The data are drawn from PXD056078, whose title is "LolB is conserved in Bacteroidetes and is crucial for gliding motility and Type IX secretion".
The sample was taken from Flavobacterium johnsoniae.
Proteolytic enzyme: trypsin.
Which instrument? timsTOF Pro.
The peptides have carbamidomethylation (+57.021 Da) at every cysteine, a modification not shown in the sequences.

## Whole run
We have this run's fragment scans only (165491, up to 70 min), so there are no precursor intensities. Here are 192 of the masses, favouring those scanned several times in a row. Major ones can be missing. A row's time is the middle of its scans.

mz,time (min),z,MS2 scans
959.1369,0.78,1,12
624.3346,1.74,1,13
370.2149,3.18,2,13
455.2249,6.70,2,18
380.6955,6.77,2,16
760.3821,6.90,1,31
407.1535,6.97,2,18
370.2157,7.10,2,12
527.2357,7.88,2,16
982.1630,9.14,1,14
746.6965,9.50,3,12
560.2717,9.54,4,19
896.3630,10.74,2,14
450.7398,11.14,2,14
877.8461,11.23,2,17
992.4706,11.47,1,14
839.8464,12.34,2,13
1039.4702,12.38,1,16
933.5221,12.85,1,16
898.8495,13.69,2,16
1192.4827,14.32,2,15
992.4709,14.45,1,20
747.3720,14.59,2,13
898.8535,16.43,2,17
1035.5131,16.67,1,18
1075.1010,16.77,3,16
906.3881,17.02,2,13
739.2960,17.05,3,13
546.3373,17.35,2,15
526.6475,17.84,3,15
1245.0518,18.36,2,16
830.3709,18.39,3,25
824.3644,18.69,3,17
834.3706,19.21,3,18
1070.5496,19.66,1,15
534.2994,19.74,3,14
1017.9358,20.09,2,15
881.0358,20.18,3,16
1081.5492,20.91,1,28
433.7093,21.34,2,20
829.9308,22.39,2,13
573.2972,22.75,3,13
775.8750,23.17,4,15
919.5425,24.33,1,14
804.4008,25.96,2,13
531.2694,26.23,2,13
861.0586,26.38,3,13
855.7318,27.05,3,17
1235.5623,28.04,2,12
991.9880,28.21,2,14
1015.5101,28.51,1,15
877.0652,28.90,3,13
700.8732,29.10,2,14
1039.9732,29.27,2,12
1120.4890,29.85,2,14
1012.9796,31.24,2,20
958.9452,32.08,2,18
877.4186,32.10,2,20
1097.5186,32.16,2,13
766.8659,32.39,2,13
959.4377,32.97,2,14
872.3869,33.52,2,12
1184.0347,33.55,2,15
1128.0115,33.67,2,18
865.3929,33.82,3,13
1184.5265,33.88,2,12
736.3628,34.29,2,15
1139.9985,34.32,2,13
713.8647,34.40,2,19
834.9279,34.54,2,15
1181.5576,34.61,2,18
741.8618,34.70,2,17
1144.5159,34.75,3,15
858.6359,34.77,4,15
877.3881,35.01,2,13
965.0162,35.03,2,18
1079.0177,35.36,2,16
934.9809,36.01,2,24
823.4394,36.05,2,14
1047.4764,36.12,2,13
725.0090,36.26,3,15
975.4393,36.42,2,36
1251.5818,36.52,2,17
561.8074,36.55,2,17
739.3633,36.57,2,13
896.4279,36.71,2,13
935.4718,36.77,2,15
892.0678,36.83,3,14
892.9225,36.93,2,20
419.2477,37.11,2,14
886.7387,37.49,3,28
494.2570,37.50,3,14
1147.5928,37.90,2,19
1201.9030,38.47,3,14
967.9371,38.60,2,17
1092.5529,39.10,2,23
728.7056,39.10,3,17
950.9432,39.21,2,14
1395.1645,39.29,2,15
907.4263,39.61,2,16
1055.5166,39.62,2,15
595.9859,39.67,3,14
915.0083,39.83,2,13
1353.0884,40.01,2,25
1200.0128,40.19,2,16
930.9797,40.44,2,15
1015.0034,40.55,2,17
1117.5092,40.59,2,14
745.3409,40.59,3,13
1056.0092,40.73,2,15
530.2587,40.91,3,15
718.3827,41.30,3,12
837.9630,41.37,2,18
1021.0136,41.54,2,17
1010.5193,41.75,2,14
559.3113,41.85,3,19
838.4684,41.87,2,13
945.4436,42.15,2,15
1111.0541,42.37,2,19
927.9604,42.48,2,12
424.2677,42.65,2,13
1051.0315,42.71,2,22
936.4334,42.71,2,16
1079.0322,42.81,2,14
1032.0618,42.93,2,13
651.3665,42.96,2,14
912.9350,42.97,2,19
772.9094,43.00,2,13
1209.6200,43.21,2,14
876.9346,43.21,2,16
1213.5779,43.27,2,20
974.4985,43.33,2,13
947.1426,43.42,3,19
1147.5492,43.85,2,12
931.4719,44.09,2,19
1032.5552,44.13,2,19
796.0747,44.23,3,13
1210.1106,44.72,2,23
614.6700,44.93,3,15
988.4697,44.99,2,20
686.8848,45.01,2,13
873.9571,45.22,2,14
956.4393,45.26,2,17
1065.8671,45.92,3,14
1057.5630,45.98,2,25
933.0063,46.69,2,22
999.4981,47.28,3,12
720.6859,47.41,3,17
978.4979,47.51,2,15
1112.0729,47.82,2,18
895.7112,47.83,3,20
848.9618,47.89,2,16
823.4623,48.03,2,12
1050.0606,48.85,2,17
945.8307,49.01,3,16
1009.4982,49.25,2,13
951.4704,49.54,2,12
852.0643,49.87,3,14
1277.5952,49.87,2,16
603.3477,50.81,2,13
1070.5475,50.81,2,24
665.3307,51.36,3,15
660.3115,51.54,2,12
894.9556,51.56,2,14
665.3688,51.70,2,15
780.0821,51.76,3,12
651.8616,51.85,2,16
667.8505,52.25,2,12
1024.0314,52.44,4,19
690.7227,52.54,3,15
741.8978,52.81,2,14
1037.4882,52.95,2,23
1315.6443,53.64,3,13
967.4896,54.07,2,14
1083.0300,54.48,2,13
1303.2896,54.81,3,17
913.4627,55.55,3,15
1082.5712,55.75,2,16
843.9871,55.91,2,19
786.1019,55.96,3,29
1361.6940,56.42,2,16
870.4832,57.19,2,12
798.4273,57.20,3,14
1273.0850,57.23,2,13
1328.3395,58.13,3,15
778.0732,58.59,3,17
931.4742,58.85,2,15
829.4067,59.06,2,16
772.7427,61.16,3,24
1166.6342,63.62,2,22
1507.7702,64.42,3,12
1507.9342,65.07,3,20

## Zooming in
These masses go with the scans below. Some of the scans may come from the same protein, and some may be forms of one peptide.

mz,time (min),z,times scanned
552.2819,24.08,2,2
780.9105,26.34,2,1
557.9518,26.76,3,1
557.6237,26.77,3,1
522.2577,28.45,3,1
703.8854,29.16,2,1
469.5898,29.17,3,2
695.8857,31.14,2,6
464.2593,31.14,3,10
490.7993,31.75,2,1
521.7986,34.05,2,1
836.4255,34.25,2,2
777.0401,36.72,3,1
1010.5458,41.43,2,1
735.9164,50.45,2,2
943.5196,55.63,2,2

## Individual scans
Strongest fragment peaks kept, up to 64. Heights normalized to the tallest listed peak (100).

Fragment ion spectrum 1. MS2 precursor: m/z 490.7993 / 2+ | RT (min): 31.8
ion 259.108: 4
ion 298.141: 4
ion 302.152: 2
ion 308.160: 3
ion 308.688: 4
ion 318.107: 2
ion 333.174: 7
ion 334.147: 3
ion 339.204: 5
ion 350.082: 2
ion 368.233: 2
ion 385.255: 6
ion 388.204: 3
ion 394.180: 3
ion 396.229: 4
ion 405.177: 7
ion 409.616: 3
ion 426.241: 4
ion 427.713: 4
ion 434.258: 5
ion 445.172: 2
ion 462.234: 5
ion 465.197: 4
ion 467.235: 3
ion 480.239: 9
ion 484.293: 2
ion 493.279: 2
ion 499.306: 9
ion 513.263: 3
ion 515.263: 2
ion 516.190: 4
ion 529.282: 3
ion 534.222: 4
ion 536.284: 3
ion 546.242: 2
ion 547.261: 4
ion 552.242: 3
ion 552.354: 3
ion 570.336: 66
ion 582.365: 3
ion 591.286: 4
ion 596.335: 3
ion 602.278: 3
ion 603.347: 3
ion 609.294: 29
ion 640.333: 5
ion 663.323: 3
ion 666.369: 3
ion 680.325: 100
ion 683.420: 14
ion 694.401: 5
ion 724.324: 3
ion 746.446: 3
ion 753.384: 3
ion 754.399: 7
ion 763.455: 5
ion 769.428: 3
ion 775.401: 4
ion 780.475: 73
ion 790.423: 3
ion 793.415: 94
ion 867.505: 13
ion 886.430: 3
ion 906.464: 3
Leading candidate: ISPIANPLR (0.99)
Protein: Large ribosomal subunit protein uL29 (rpmC, A5FMZ2)
Fragment assignments:
| m/z | ion |
|---|---|
| 368.233 | y3-NH3+ |
| 385.255 | y3+ |
| 434.258 | y8++ |
| 493.279 | int. PIANP |
| 499.306 | y4+ |
| 570.336 | y5+ |
| 596.335 | b6+ |
| 683.420 | y6+ |
| 763.455 | y7-NH3+ |
| 780.475 | y7+ |
| 867.505 | y8+ |

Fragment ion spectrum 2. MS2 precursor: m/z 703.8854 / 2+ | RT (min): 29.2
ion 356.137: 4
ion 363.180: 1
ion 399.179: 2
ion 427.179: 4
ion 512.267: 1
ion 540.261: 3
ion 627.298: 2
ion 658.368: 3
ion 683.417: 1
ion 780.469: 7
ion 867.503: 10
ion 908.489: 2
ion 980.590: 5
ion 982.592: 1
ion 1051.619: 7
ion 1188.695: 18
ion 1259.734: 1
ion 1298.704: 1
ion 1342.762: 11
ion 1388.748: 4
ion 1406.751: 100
Against scan 1, this peptide measures about 426.17 Da heavier. The peaks in common include that scan's y6+, y7+ and y8+.
Leading candidate: M[Oxidation]AHAISPIANPLR (0.99)
Protein: Large ribosomal subunit protein uL29 (rpmC, A5FMZ2)
Fragment assignments:
| m/z | ion |
|---|---|
| 356.137 | b3+ |
| 363.180 | b4-CH4SO+ |
| 399.179 | a4+ |
| 427.179 | b4+ |
| 512.267 | a5+ |
| 540.261 | b5+ |
| 627.298 | b6+ |
| 683.417 | y6+ |
| 780.469 | y7+ |
| 867.503 | y8+ |
| 980.590 | y9+ |
| 1051.619 | y10+ |
| 1188.695 | y11+ |
| 1259.734 | y12+ |
| 1406.751 | p+ |

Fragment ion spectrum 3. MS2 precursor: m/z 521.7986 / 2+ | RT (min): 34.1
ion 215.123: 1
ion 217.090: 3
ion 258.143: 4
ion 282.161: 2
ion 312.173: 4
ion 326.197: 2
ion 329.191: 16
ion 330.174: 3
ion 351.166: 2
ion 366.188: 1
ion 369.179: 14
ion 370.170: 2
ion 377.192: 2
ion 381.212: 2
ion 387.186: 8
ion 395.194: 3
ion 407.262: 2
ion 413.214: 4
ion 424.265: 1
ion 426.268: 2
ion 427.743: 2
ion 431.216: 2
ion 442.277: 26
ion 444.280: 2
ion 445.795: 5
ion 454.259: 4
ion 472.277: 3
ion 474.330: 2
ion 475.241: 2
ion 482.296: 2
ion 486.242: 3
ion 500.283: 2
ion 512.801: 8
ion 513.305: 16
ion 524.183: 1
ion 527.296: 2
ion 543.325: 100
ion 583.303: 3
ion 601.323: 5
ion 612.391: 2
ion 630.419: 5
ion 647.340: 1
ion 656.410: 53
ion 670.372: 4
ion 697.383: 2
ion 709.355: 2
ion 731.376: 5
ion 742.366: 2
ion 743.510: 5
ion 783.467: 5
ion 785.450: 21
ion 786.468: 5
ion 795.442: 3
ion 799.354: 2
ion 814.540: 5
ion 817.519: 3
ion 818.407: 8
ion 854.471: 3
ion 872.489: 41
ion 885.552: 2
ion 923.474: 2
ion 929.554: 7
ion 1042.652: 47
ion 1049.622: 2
Leading candidate: AVSENIGKPK (0.30)
Protein: Glycosyl-hydrolase family 116 catalytic region domain-containing protein (Fjoh_4224, A5FC37), if the peptide is right
Fragment assignments:
| m/z | ion |
|---|---|
| 258.143 | b3+ |
| 369.179 | b4-H2O+ |
| 387.186 | b4+ |
| 427.743 | y8-H2O++ |
| 512.801 | p-H2O++ |
| 656.410 | y6+ |
| 785.450 | y7+ |
| 854.471 | y8-H2O+ |
| 872.489 | y8+ |

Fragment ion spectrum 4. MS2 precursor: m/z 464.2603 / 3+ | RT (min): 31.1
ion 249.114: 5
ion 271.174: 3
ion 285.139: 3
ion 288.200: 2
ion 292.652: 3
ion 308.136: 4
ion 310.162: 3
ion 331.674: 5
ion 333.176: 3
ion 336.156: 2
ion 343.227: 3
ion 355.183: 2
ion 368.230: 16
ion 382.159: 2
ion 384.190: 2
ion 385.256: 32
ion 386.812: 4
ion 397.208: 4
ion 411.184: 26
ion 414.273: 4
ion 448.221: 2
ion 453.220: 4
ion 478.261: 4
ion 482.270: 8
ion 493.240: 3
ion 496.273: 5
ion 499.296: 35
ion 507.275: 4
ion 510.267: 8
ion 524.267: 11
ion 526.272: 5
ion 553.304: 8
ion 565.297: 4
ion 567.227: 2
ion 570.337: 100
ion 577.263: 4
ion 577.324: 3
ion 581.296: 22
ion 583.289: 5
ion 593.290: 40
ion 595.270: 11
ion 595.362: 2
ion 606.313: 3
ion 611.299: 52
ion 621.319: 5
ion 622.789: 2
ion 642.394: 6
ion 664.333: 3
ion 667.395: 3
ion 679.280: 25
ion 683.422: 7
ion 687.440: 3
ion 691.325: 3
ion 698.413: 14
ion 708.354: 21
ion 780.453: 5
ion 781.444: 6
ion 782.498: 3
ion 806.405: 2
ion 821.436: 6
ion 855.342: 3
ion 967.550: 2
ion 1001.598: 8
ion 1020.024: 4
Compared with scan 2, the neutral mass is about 16.00 Da lighter. Recurring here: scan 2's y6+. Shifted by that mass: that scan's b4+ to 411.184, b5+ to 524.267, b6+ to 611.299.
Leading candidate: MAHAISPIANPLR (0.99)
Protein: Large ribosomal subunit protein uL29 (rpmC, A5FMZ2)
Fragment assignments:
| m/z | ion |
|---|---|
| 271.174 | y2-NH3+ |
| 288.200 | y2+ |
| 368.230 | y3-NH3+ |
| 385.256 | y3+ |
| 411.184 | b4+ |
| 482.270 | y4-NH3+ |
| 496.273 | a5+ |
| 499.296 | y4+ |
| 524.267 | b5+ |
| 553.304 | y5-NH3+ |
| 570.337 | y5+ |
| 593.290 | b6-H2O+ |
| 611.299 | b6+ |
| 683.422 | y6+ |
| 708.354 | b7+ |
| 821.436 | b8+ |

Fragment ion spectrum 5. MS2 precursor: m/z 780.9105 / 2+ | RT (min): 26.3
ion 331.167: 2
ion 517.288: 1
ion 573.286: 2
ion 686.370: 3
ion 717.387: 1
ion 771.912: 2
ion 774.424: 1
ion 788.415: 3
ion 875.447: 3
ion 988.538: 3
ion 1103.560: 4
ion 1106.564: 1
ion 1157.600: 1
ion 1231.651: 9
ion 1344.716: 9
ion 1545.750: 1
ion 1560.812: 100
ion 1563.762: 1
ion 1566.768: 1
Leading candidate: SEIKDLSAAELQEK (0.99)
Protein: Large ribosomal subunit protein uL29 (rpmC, A5FMZ2)
Fragment assignments:
| m/z | ion |
|---|---|
| 517.288 | y4+ |
| 573.286 | b5+ |
| 686.370 | b6+ |
| 717.387 | y6+ |
| 771.912 | p-H2O++ |
| 788.415 | y7+ |
| 875.447 | y8+ |
| 988.538 | y9+ |
| 1103.560 | y10+ |
| 1157.600 | b11+ |
| 1231.651 | y11+ |
| 1344.716 | y12+ |
| 1560.812 | p+ |

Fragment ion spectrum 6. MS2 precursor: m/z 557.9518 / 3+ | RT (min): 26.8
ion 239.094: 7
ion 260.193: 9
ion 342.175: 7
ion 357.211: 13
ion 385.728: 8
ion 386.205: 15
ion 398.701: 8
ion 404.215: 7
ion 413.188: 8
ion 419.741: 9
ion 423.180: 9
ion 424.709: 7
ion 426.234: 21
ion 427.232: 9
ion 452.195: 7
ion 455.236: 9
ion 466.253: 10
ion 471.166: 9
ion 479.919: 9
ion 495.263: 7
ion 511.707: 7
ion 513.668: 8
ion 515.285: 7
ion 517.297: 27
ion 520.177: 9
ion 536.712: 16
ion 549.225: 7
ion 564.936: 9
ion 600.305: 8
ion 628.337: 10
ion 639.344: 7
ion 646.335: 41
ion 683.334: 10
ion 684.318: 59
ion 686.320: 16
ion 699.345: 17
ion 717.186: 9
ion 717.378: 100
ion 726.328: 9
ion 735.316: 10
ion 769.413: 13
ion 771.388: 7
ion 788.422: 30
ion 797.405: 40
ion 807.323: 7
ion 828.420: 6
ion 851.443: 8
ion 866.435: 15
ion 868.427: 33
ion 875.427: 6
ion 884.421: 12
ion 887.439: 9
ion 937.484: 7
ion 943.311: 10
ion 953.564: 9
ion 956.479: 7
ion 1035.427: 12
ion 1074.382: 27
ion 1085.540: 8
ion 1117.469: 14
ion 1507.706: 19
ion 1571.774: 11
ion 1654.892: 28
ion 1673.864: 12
Against scan 5, the neutral mass is about 111.03 Da heavier. The peaks in common include scan 5's y4+, y6+ and y7+. Moved by the same mass: that scan's b5+ to 684.318 (b6+ here), b6+ to 797.405 (b7+ here).
Leading candidate: [Gln->pyro-Glu]-QSEIKDLSAAELQEK (0.99)
Protein: Large ribosomal subunit protein uL29 (rpmC, A5FMZ2)
Fragment assignments:
| m/z | ion |
|---|---|
| 357.211 | int. IKD |
| 386.205 | y3-H2O+ |
| 404.215 | y3+ |
| 423.180 | b4-H2O+ |
| 517.297 | y4+ |
| 628.337 | y5-H2O+ |
| 646.335 | y5+ |
| 684.318 | b6+ |
| 717.378 | y6+ |
| 769.413 | a7+ |
| 771.388 | y7-NH3+ |
| 788.422 | y7+ |
| 797.405 | b7+ |
| 866.435 | b8-H2O+ |
| 884.421 | b8+ |
| 1085.540 | y10-H2O+ |
| 1507.706 | b14-H2O+ |

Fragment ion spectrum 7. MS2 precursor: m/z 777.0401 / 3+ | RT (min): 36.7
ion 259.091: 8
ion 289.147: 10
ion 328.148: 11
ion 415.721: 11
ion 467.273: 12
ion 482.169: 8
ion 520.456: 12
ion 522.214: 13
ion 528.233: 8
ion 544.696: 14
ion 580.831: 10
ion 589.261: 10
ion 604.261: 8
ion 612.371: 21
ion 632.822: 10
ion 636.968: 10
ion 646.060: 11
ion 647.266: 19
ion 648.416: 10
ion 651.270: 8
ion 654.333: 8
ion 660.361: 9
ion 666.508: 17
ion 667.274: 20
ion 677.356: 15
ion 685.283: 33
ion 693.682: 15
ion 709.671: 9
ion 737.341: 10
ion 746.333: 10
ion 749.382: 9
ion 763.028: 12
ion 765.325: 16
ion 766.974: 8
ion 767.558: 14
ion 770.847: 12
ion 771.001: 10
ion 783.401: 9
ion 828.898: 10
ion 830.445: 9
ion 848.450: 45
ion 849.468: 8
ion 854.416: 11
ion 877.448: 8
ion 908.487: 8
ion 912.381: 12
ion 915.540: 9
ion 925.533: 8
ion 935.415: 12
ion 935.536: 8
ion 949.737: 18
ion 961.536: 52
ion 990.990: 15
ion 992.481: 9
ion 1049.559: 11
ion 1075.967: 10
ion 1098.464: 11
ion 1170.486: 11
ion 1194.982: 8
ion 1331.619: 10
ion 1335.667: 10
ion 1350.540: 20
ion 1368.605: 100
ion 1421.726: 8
Leading candidate: SYVKPSSVLPTEEFNETDMR (0.90)
Protein: DNA polymerase III subunit gamma/tau (SAMN05444388_1141, A0A1M5UHV9)
Fragment assignments:
| m/z | ion |
|---|---|
| 328.148 | int. PTE |
| 415.721 | b8-H2O++ |
| 604.261 | int. PTEEF |
| 651.270 | y5+ |
| 749.382 | b7+ |
| 765.325 | y6+ |
| 830.445 | b8-H2O+ |
| 848.450 | b8+ |
| 912.381 | y7+ |
| 961.536 | b9+ |
| 1170.486 | y9+ |
| 1350.540 | y11-H2O+ |

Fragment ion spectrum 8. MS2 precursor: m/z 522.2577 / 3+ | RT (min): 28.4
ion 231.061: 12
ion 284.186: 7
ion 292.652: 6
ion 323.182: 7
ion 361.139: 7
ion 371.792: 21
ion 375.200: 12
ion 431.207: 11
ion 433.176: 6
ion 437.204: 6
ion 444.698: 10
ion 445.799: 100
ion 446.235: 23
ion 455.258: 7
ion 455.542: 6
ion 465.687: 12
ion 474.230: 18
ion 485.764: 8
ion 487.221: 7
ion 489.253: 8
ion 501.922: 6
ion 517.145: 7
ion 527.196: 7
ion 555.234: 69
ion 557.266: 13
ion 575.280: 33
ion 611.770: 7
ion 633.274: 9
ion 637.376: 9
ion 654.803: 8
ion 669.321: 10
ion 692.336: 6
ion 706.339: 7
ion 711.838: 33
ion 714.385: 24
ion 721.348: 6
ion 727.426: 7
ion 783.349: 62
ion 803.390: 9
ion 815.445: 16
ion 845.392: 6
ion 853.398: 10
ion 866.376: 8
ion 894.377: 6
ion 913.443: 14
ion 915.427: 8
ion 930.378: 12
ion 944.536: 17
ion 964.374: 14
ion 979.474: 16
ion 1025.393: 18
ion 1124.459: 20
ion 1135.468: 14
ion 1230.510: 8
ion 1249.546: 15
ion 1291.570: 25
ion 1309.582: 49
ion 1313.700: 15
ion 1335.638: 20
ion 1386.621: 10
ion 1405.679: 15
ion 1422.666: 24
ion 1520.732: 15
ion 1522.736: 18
Leading candidate: no reliable match

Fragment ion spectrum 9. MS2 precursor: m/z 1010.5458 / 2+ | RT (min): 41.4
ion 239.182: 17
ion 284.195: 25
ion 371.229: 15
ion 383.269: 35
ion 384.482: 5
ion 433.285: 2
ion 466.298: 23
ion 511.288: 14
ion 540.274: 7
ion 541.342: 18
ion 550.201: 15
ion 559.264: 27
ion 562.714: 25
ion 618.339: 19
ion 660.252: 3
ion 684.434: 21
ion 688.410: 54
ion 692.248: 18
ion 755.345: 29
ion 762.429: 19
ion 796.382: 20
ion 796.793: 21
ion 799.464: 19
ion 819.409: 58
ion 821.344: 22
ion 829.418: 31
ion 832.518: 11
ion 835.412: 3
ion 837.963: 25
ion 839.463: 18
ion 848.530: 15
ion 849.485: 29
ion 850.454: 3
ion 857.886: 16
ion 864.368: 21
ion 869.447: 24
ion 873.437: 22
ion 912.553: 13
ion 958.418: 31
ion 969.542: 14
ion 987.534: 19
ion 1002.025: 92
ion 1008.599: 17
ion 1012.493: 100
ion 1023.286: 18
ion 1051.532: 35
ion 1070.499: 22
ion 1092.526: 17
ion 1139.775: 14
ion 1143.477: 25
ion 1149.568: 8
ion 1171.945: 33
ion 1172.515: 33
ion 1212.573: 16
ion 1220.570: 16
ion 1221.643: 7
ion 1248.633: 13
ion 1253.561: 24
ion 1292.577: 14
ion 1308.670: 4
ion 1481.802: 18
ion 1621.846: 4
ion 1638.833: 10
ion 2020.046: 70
Leading candidate: VAIVTGGNSGIGYAAAAELASK (0.90)
Protein: NAD(P)-dependent dehydrogenase, short-chain alcohol dehydrogenase family (SAMN05444388_102502, A0A1M5JF63)
Fragment assignments:
| m/z | ion |
|---|---|
| 284.195 | b3+ |
| 371.229 | int. IVTG |
| 383.269 | b4+ |
| 466.298 | b5-H2O+ |
| 541.342 | b6+ |
| 618.339 | y6+ |
| 819.409 | y18++ |
| 969.542 | b11+ |
| 1002.025 | p-NH3++ |
| 1051.532 | y11+ |
| 1221.643 | y13+ |
| 1308.670 | y14+ |

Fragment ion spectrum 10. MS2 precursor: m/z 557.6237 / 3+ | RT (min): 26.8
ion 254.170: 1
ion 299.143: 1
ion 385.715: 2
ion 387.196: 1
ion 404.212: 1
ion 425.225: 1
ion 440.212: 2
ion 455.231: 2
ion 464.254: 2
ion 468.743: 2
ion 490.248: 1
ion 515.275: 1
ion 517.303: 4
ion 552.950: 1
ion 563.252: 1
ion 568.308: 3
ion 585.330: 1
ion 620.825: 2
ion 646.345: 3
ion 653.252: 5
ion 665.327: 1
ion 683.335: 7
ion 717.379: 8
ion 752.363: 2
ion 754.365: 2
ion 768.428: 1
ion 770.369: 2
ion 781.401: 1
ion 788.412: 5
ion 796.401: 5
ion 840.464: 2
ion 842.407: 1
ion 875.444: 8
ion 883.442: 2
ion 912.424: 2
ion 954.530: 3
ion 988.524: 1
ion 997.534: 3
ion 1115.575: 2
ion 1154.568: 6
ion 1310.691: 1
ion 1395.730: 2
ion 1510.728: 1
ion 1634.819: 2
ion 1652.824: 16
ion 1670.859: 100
Leading candidate: QS[Dehydrated]EIKDLSAAELQEK (0.35); else QSE[Dehydrated]IKDLSAAELQEK (0.25); else QSEIKD[Dehydrated]LSAAELQEK (0.25)
Protein: Large ribosomal subunit protein uL29 (rpmC, A5FMZ2)
Fragment assignments, taking the likeliest candidate:
| m/z | ion |
|---|---|
| 404.212 | y3+ |
| 440.212 | b4+ |
| 468.743 | b9-H2O++ |
| 517.303 | y4+ |
| 568.308 | b5+ |
| 646.345 | y5+ |
| 665.327 | b6-H2O+ |
| 683.335 | b6+ |
| 717.379 | y6+ |
| 754.365 | b14-NH3++ |
| 788.412 | y7+ |
| 875.444 | y8+ |
| 883.442 | b8+ |
| 988.524 | y9+ |
| 1154.568 | b11+ |
| 1395.730 | b13+ |
| 1670.859 | p+ |

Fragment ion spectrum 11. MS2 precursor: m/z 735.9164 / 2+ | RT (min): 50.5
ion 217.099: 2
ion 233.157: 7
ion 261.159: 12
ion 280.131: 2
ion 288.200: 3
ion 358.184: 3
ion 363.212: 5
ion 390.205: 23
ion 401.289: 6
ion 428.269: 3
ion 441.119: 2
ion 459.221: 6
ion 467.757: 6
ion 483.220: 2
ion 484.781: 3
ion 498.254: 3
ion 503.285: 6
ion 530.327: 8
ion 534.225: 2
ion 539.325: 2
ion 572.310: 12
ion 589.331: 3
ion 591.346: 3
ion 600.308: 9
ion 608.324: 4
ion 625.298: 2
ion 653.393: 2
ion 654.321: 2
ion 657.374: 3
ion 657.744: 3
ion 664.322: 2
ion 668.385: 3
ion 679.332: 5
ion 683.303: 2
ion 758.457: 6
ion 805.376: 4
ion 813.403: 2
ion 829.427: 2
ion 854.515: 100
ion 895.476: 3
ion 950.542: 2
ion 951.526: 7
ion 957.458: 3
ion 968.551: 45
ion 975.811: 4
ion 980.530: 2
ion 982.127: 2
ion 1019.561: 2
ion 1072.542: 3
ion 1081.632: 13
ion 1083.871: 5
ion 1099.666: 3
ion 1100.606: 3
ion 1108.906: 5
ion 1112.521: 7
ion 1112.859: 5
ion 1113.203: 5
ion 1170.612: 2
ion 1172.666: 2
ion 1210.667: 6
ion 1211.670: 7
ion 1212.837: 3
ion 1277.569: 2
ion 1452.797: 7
Leading candidate: FLEINPNIELLR (0.99)
Protein: DNA polymerase III subunit gamma/tau (SAMN05444388_1141, A0A1M5UHV9)
Fragment assignments:
| m/z | ion |
|---|---|
| 261.159 | b2+ |
| 288.200 | y2+ |
| 390.205 | b3+ |
| 401.289 | y3+ |
| 484.781 | y8++ |
| 503.285 | b4+ |
| 530.327 | y4+ |
| 600.308 | b5-NH3+ |
| 854.515 | y7+ |
| 950.542 | y8-H2O+ |
| 951.526 | y8-NH3+ |
| 968.551 | y8+ |
| 1081.632 | y9+ |
| 1210.667 | y10+ |
| 1211.670 | y10+ isotope |

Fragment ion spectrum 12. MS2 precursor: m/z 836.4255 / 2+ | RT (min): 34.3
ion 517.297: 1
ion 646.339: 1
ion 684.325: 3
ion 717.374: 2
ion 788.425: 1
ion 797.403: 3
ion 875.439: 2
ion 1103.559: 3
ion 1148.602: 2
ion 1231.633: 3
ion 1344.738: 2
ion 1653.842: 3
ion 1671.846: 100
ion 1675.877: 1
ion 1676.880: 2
The same neutral mass as scan 6, at another charge, but 7 min later. Shared peaks include that scan's b6+, b7+, y4+, y5+, y6+ and y7+.
Leading candidate: [Gln->pyro-Glu]-QSEIKDLSAAELQEK (0.99)
Protein: Large ribosomal subunit protein uL29 (rpmC, A5FMZ2)
Fragment assignments:
| m/z | ion |
|---|---|
| 517.297 | y4+ |
| 646.339 | y5+ |
| 684.325 | b6+ |
| 717.374 | y6+ |
| 788.425 | y7+ |
| 797.403 | b7+ |
| 875.439 | y8+ |
| 1103.559 | y10+ |
| 1231.633 | y11+ |
| 1344.738 | y12+ |
| 1671.846 | p+ |

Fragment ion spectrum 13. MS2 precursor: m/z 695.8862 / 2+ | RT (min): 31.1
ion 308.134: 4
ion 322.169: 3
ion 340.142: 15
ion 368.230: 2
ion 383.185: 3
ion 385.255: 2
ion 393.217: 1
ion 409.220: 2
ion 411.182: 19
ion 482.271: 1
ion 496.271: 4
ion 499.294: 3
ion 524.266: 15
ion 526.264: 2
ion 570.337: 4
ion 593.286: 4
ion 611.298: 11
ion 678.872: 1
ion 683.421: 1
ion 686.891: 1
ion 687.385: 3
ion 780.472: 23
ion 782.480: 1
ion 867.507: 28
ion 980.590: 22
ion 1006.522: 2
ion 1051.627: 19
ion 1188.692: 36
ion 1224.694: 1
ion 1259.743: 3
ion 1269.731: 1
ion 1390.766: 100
Same neutral mass as scan 4, at another charge and at about the same time. Shared peaks include scan 4's b4+, b5+, b6+, y3+, y5+ and y6+.
Leading candidate: MAHAISPIANPLR (0.99)
Protein: Large ribosomal subunit protein uL29 (rpmC, A5FMZ2)
Fragment assignments:
| m/z | ion |
|---|---|
| 340.142 | b3+ |
| 368.230 | y3-NH3+ |
| 383.185 | a4+ |
| 385.255 | y3+ |
| 409.220 | int. HAIS |
| 411.182 | b4+ |
| 482.271 | y4-NH3+ |
| 496.271 | a5+ |
| 524.266 | b5+ |
| 570.337 | y5+ |
| 593.286 | b6-H2O+ |
| 611.298 | b6+ |
| 683.421 | y6+ |
| 780.472 | y7+ |
| 867.507 | y8+ |
| 980.590 | y9+ |
| 1006.522 | b10+ |
| 1051.627 | y10+ |
| 1188.692 | y11+ |
| 1390.766 | p+ |

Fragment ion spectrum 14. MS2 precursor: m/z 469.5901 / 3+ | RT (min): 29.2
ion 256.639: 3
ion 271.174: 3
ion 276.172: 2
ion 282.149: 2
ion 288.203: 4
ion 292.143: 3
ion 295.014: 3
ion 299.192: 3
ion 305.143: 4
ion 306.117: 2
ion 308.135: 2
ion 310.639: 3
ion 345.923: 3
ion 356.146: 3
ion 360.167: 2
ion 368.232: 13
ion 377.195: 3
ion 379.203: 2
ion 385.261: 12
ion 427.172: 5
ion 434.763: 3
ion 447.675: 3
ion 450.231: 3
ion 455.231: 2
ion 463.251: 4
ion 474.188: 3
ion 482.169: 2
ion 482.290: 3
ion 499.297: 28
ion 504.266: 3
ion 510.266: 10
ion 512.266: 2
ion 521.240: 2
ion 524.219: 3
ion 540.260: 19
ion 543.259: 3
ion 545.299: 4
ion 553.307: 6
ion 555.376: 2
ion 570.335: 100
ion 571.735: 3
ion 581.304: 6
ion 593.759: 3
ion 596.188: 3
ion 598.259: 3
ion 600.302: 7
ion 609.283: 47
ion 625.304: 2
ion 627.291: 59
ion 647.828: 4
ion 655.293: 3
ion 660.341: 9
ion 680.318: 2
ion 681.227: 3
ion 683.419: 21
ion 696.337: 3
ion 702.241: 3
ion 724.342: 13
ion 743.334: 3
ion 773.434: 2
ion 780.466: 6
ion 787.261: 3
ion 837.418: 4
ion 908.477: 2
The same neutral mass as scan 2, at another charge and at about the same time. Shared peaks include scan 2's b4+, b5+, b6+, y6+ and y7+.
Leading candidate: M[Oxidation]AHAISPIANPLR (0.99)
Protein: Large ribosomal subunit protein uL29 (rpmC, A5FMZ2)
Fragment assignments:
| m/z | ion |
|---|---|
| 271.174 | y2-NH3+ |
| 288.203 | y2+ |
| 305.143 | b6-H2O++ |
| 368.232 | y3-NH3+ |
| 385.261 | y3+ |
| 427.172 | b4+ |
| 482.290 | y9-NH3++ |
| 499.297 | y4+ |
| 512.266 | a5+ |
| 540.260 | b5+ |
| 553.307 | y5-NH3+ |
| 570.335 | y5+ |
| 609.283 | b6-H2O+ |
| 627.291 | b6+ |
| 660.341 | b7-CH4SO+ |
| 683.419 | y6+ |
| 724.342 | b7+ |
| 773.434 | b8-CH4SO+ |
| 780.466 | y7+ |
| 837.418 | b8+ |
| 908.477 | b9+ |

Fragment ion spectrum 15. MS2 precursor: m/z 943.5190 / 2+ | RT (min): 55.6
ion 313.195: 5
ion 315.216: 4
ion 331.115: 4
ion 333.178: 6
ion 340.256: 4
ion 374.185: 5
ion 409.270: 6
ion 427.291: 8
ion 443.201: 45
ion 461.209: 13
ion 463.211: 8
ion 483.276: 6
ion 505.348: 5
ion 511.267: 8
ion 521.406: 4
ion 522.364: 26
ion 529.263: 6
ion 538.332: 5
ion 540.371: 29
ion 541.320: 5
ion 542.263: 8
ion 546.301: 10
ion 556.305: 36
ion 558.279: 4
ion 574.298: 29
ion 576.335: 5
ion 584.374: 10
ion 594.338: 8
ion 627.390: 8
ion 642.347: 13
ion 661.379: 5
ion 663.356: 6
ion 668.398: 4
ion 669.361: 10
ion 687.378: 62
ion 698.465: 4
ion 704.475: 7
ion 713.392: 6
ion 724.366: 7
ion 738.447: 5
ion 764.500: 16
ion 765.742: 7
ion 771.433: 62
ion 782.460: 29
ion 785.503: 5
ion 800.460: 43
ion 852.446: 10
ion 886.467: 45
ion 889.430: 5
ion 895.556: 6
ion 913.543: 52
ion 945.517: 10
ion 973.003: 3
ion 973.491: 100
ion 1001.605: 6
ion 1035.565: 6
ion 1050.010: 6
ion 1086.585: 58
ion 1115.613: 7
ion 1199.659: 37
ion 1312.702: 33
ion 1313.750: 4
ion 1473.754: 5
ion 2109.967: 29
Leading candidate: IMESILLISDPVLEGTR (0.90)
Protein: DNA polymerase III subunit gamma/tau (SAMN05444388_1141, A0A1M5UHV9)
Fragment assignments:
| m/z | ion |
|---|---|
| 427.291 | int. SILL |
| 443.201 | b4-H2O+ |
| 461.209 | b4+ |
| 546.301 | a5+ |
| 558.279 | y5-NH3+ |
| 574.298 | b5+ |
| 669.361 | b6-H2O+ |
| 687.378 | b6+ |
| 771.433 | y7+ |
| 782.460 | b7-H2O+ |
| 800.460 | b7+ |
| 886.467 | y8+ |
| 913.543 | b8+ |
| 973.491 | y9+ |
| 1086.585 | y10+ |
| 1115.613 | b10+ |
| 1199.659 | y11+ |

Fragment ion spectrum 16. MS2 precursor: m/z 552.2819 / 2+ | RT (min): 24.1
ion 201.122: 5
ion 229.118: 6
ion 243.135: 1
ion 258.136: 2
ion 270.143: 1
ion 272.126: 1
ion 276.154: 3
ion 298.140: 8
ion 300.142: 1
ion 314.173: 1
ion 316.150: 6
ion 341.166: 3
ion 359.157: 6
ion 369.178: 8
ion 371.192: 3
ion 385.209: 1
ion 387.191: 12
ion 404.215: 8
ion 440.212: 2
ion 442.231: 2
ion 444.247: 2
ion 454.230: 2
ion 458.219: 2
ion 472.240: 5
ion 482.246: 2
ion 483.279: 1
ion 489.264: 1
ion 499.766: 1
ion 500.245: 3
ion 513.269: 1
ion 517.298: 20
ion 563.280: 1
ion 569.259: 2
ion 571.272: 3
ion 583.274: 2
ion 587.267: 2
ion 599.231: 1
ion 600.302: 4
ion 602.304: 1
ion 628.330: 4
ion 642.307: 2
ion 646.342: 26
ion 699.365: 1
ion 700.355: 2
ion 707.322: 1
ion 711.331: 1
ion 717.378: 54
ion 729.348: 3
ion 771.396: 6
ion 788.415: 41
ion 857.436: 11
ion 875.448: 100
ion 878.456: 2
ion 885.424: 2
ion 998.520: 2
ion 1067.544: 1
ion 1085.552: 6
Compared with scan 5, this peptide measures about 457.26 Da lighter. Shared peaks include that scan's y4+, y6+, y7+ and y8+. Shifted by that mass: scan 5's b6+ to 229.118 (b2+ here), b11+ to 700.355 (b7+ here).
Leading candidate: DLSAAELQEK (0.99)
Protein: Large ribosomal subunit protein uL29 (rpmC, A5FMZ2)
Fragment assignments:
| m/z | ion |
|---|---|
| 201.122 | a2+ |
| 229.118 | b2+ |
| 243.135 | int. EL |
| 272.126 | int. AAE |
| 276.154 | y2+ |
| 298.140 | b3-H2O+ |
| 314.173 | int. AEL |
| 316.150 | b3+ |
| 359.157 | int. SAAE |
| 369.178 | b4-H2O+ |
| 371.192 | int. ELQ |
| 385.209 | int. AAEL |
| 387.191 | b4+ |
| 404.215 | y3+ |
| 440.212 | b5-H2O+ |
| 442.231 | int. AELQ |
| 517.298 | y4+ |
| 569.259 | b6-H2O+ |
| 587.267 | b6+ |
| 628.330 | y5-H2O+ |
| 646.342 | y5+ |
| 699.365 | y6-H2O+ |
| 700.355 | b7+ |
| 717.378 | y6+ |
| 771.396 | y7-NH3+ |
| 788.415 | y7+ |
| 857.436 | y8-H2O+ |
| 875.448 | y8+ |

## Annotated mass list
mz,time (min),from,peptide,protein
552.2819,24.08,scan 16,DLSAAELQEK,rpmC
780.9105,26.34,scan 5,SEIKDLSAAELQEK,rpmC
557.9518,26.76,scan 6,[Gln->pyro-Glu]-QSEIKDLSAAELQEK,rpmC
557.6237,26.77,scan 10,QS[Dehydrated]EIKDLSAAELQEK (site uncertain),rpmC
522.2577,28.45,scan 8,unassigned,-
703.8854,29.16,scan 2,M[Oxidation]AHAISPIANPLR,rpmC
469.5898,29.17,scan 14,M[Oxidation]AHAISPIANPLR,rpmC
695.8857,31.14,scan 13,MAHAISPIANPLR,rpmC
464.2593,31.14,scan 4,MAHAISPIANPLR,rpmC
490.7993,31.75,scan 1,ISPIANPLR,rpmC
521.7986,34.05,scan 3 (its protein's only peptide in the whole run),AVSENIGKPK (only a guess),"Glycosyl-hydrolase family 116 catalytic region domain-containing protein (A5FC37), if the peptide is right (rests on one peptide)"
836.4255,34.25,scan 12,[Gln->pyro-Glu]-QSEIKDLSAAELQEK,rpmC
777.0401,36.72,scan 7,SYVKPSSVLPTEEFNETDMR,DNA polymerase III subunit gamma/tau (A0A1M5UHV9)
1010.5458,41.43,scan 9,VAIVTGGNSGIGYAAAAELASK,"NAD(P)-dependent dehydrogenase, short-chain alcohol dehydrogenase family (A0A1M5JF63)"
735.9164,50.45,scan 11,FLEINPNIELLR,DNA polymerase III subunit gamma/tau (A0A1M5UHV9)
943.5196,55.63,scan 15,IMESILLISDPVLEGTR,DNA polymerase III subunit gamma/tau (A0A1M5UHV9)

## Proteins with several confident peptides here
- Scans 1, 2, 4, 5, 6, 10, 12, 13, 14 and 16: 5 peptides of Large ribosomal subunit protein uL29 (rpmC, A5FMZ2). These scans cover residues 3-17 and 30-42 of its 63 residues.
- Scans 7, 11 and 15: 3 peptides of DNA polymerase III subunit gamma/tau (SAMN05444388_1141, A0A1M5UHV9). These scans cover residues 7-26, 43-59 and 118-129 of its 138 residues.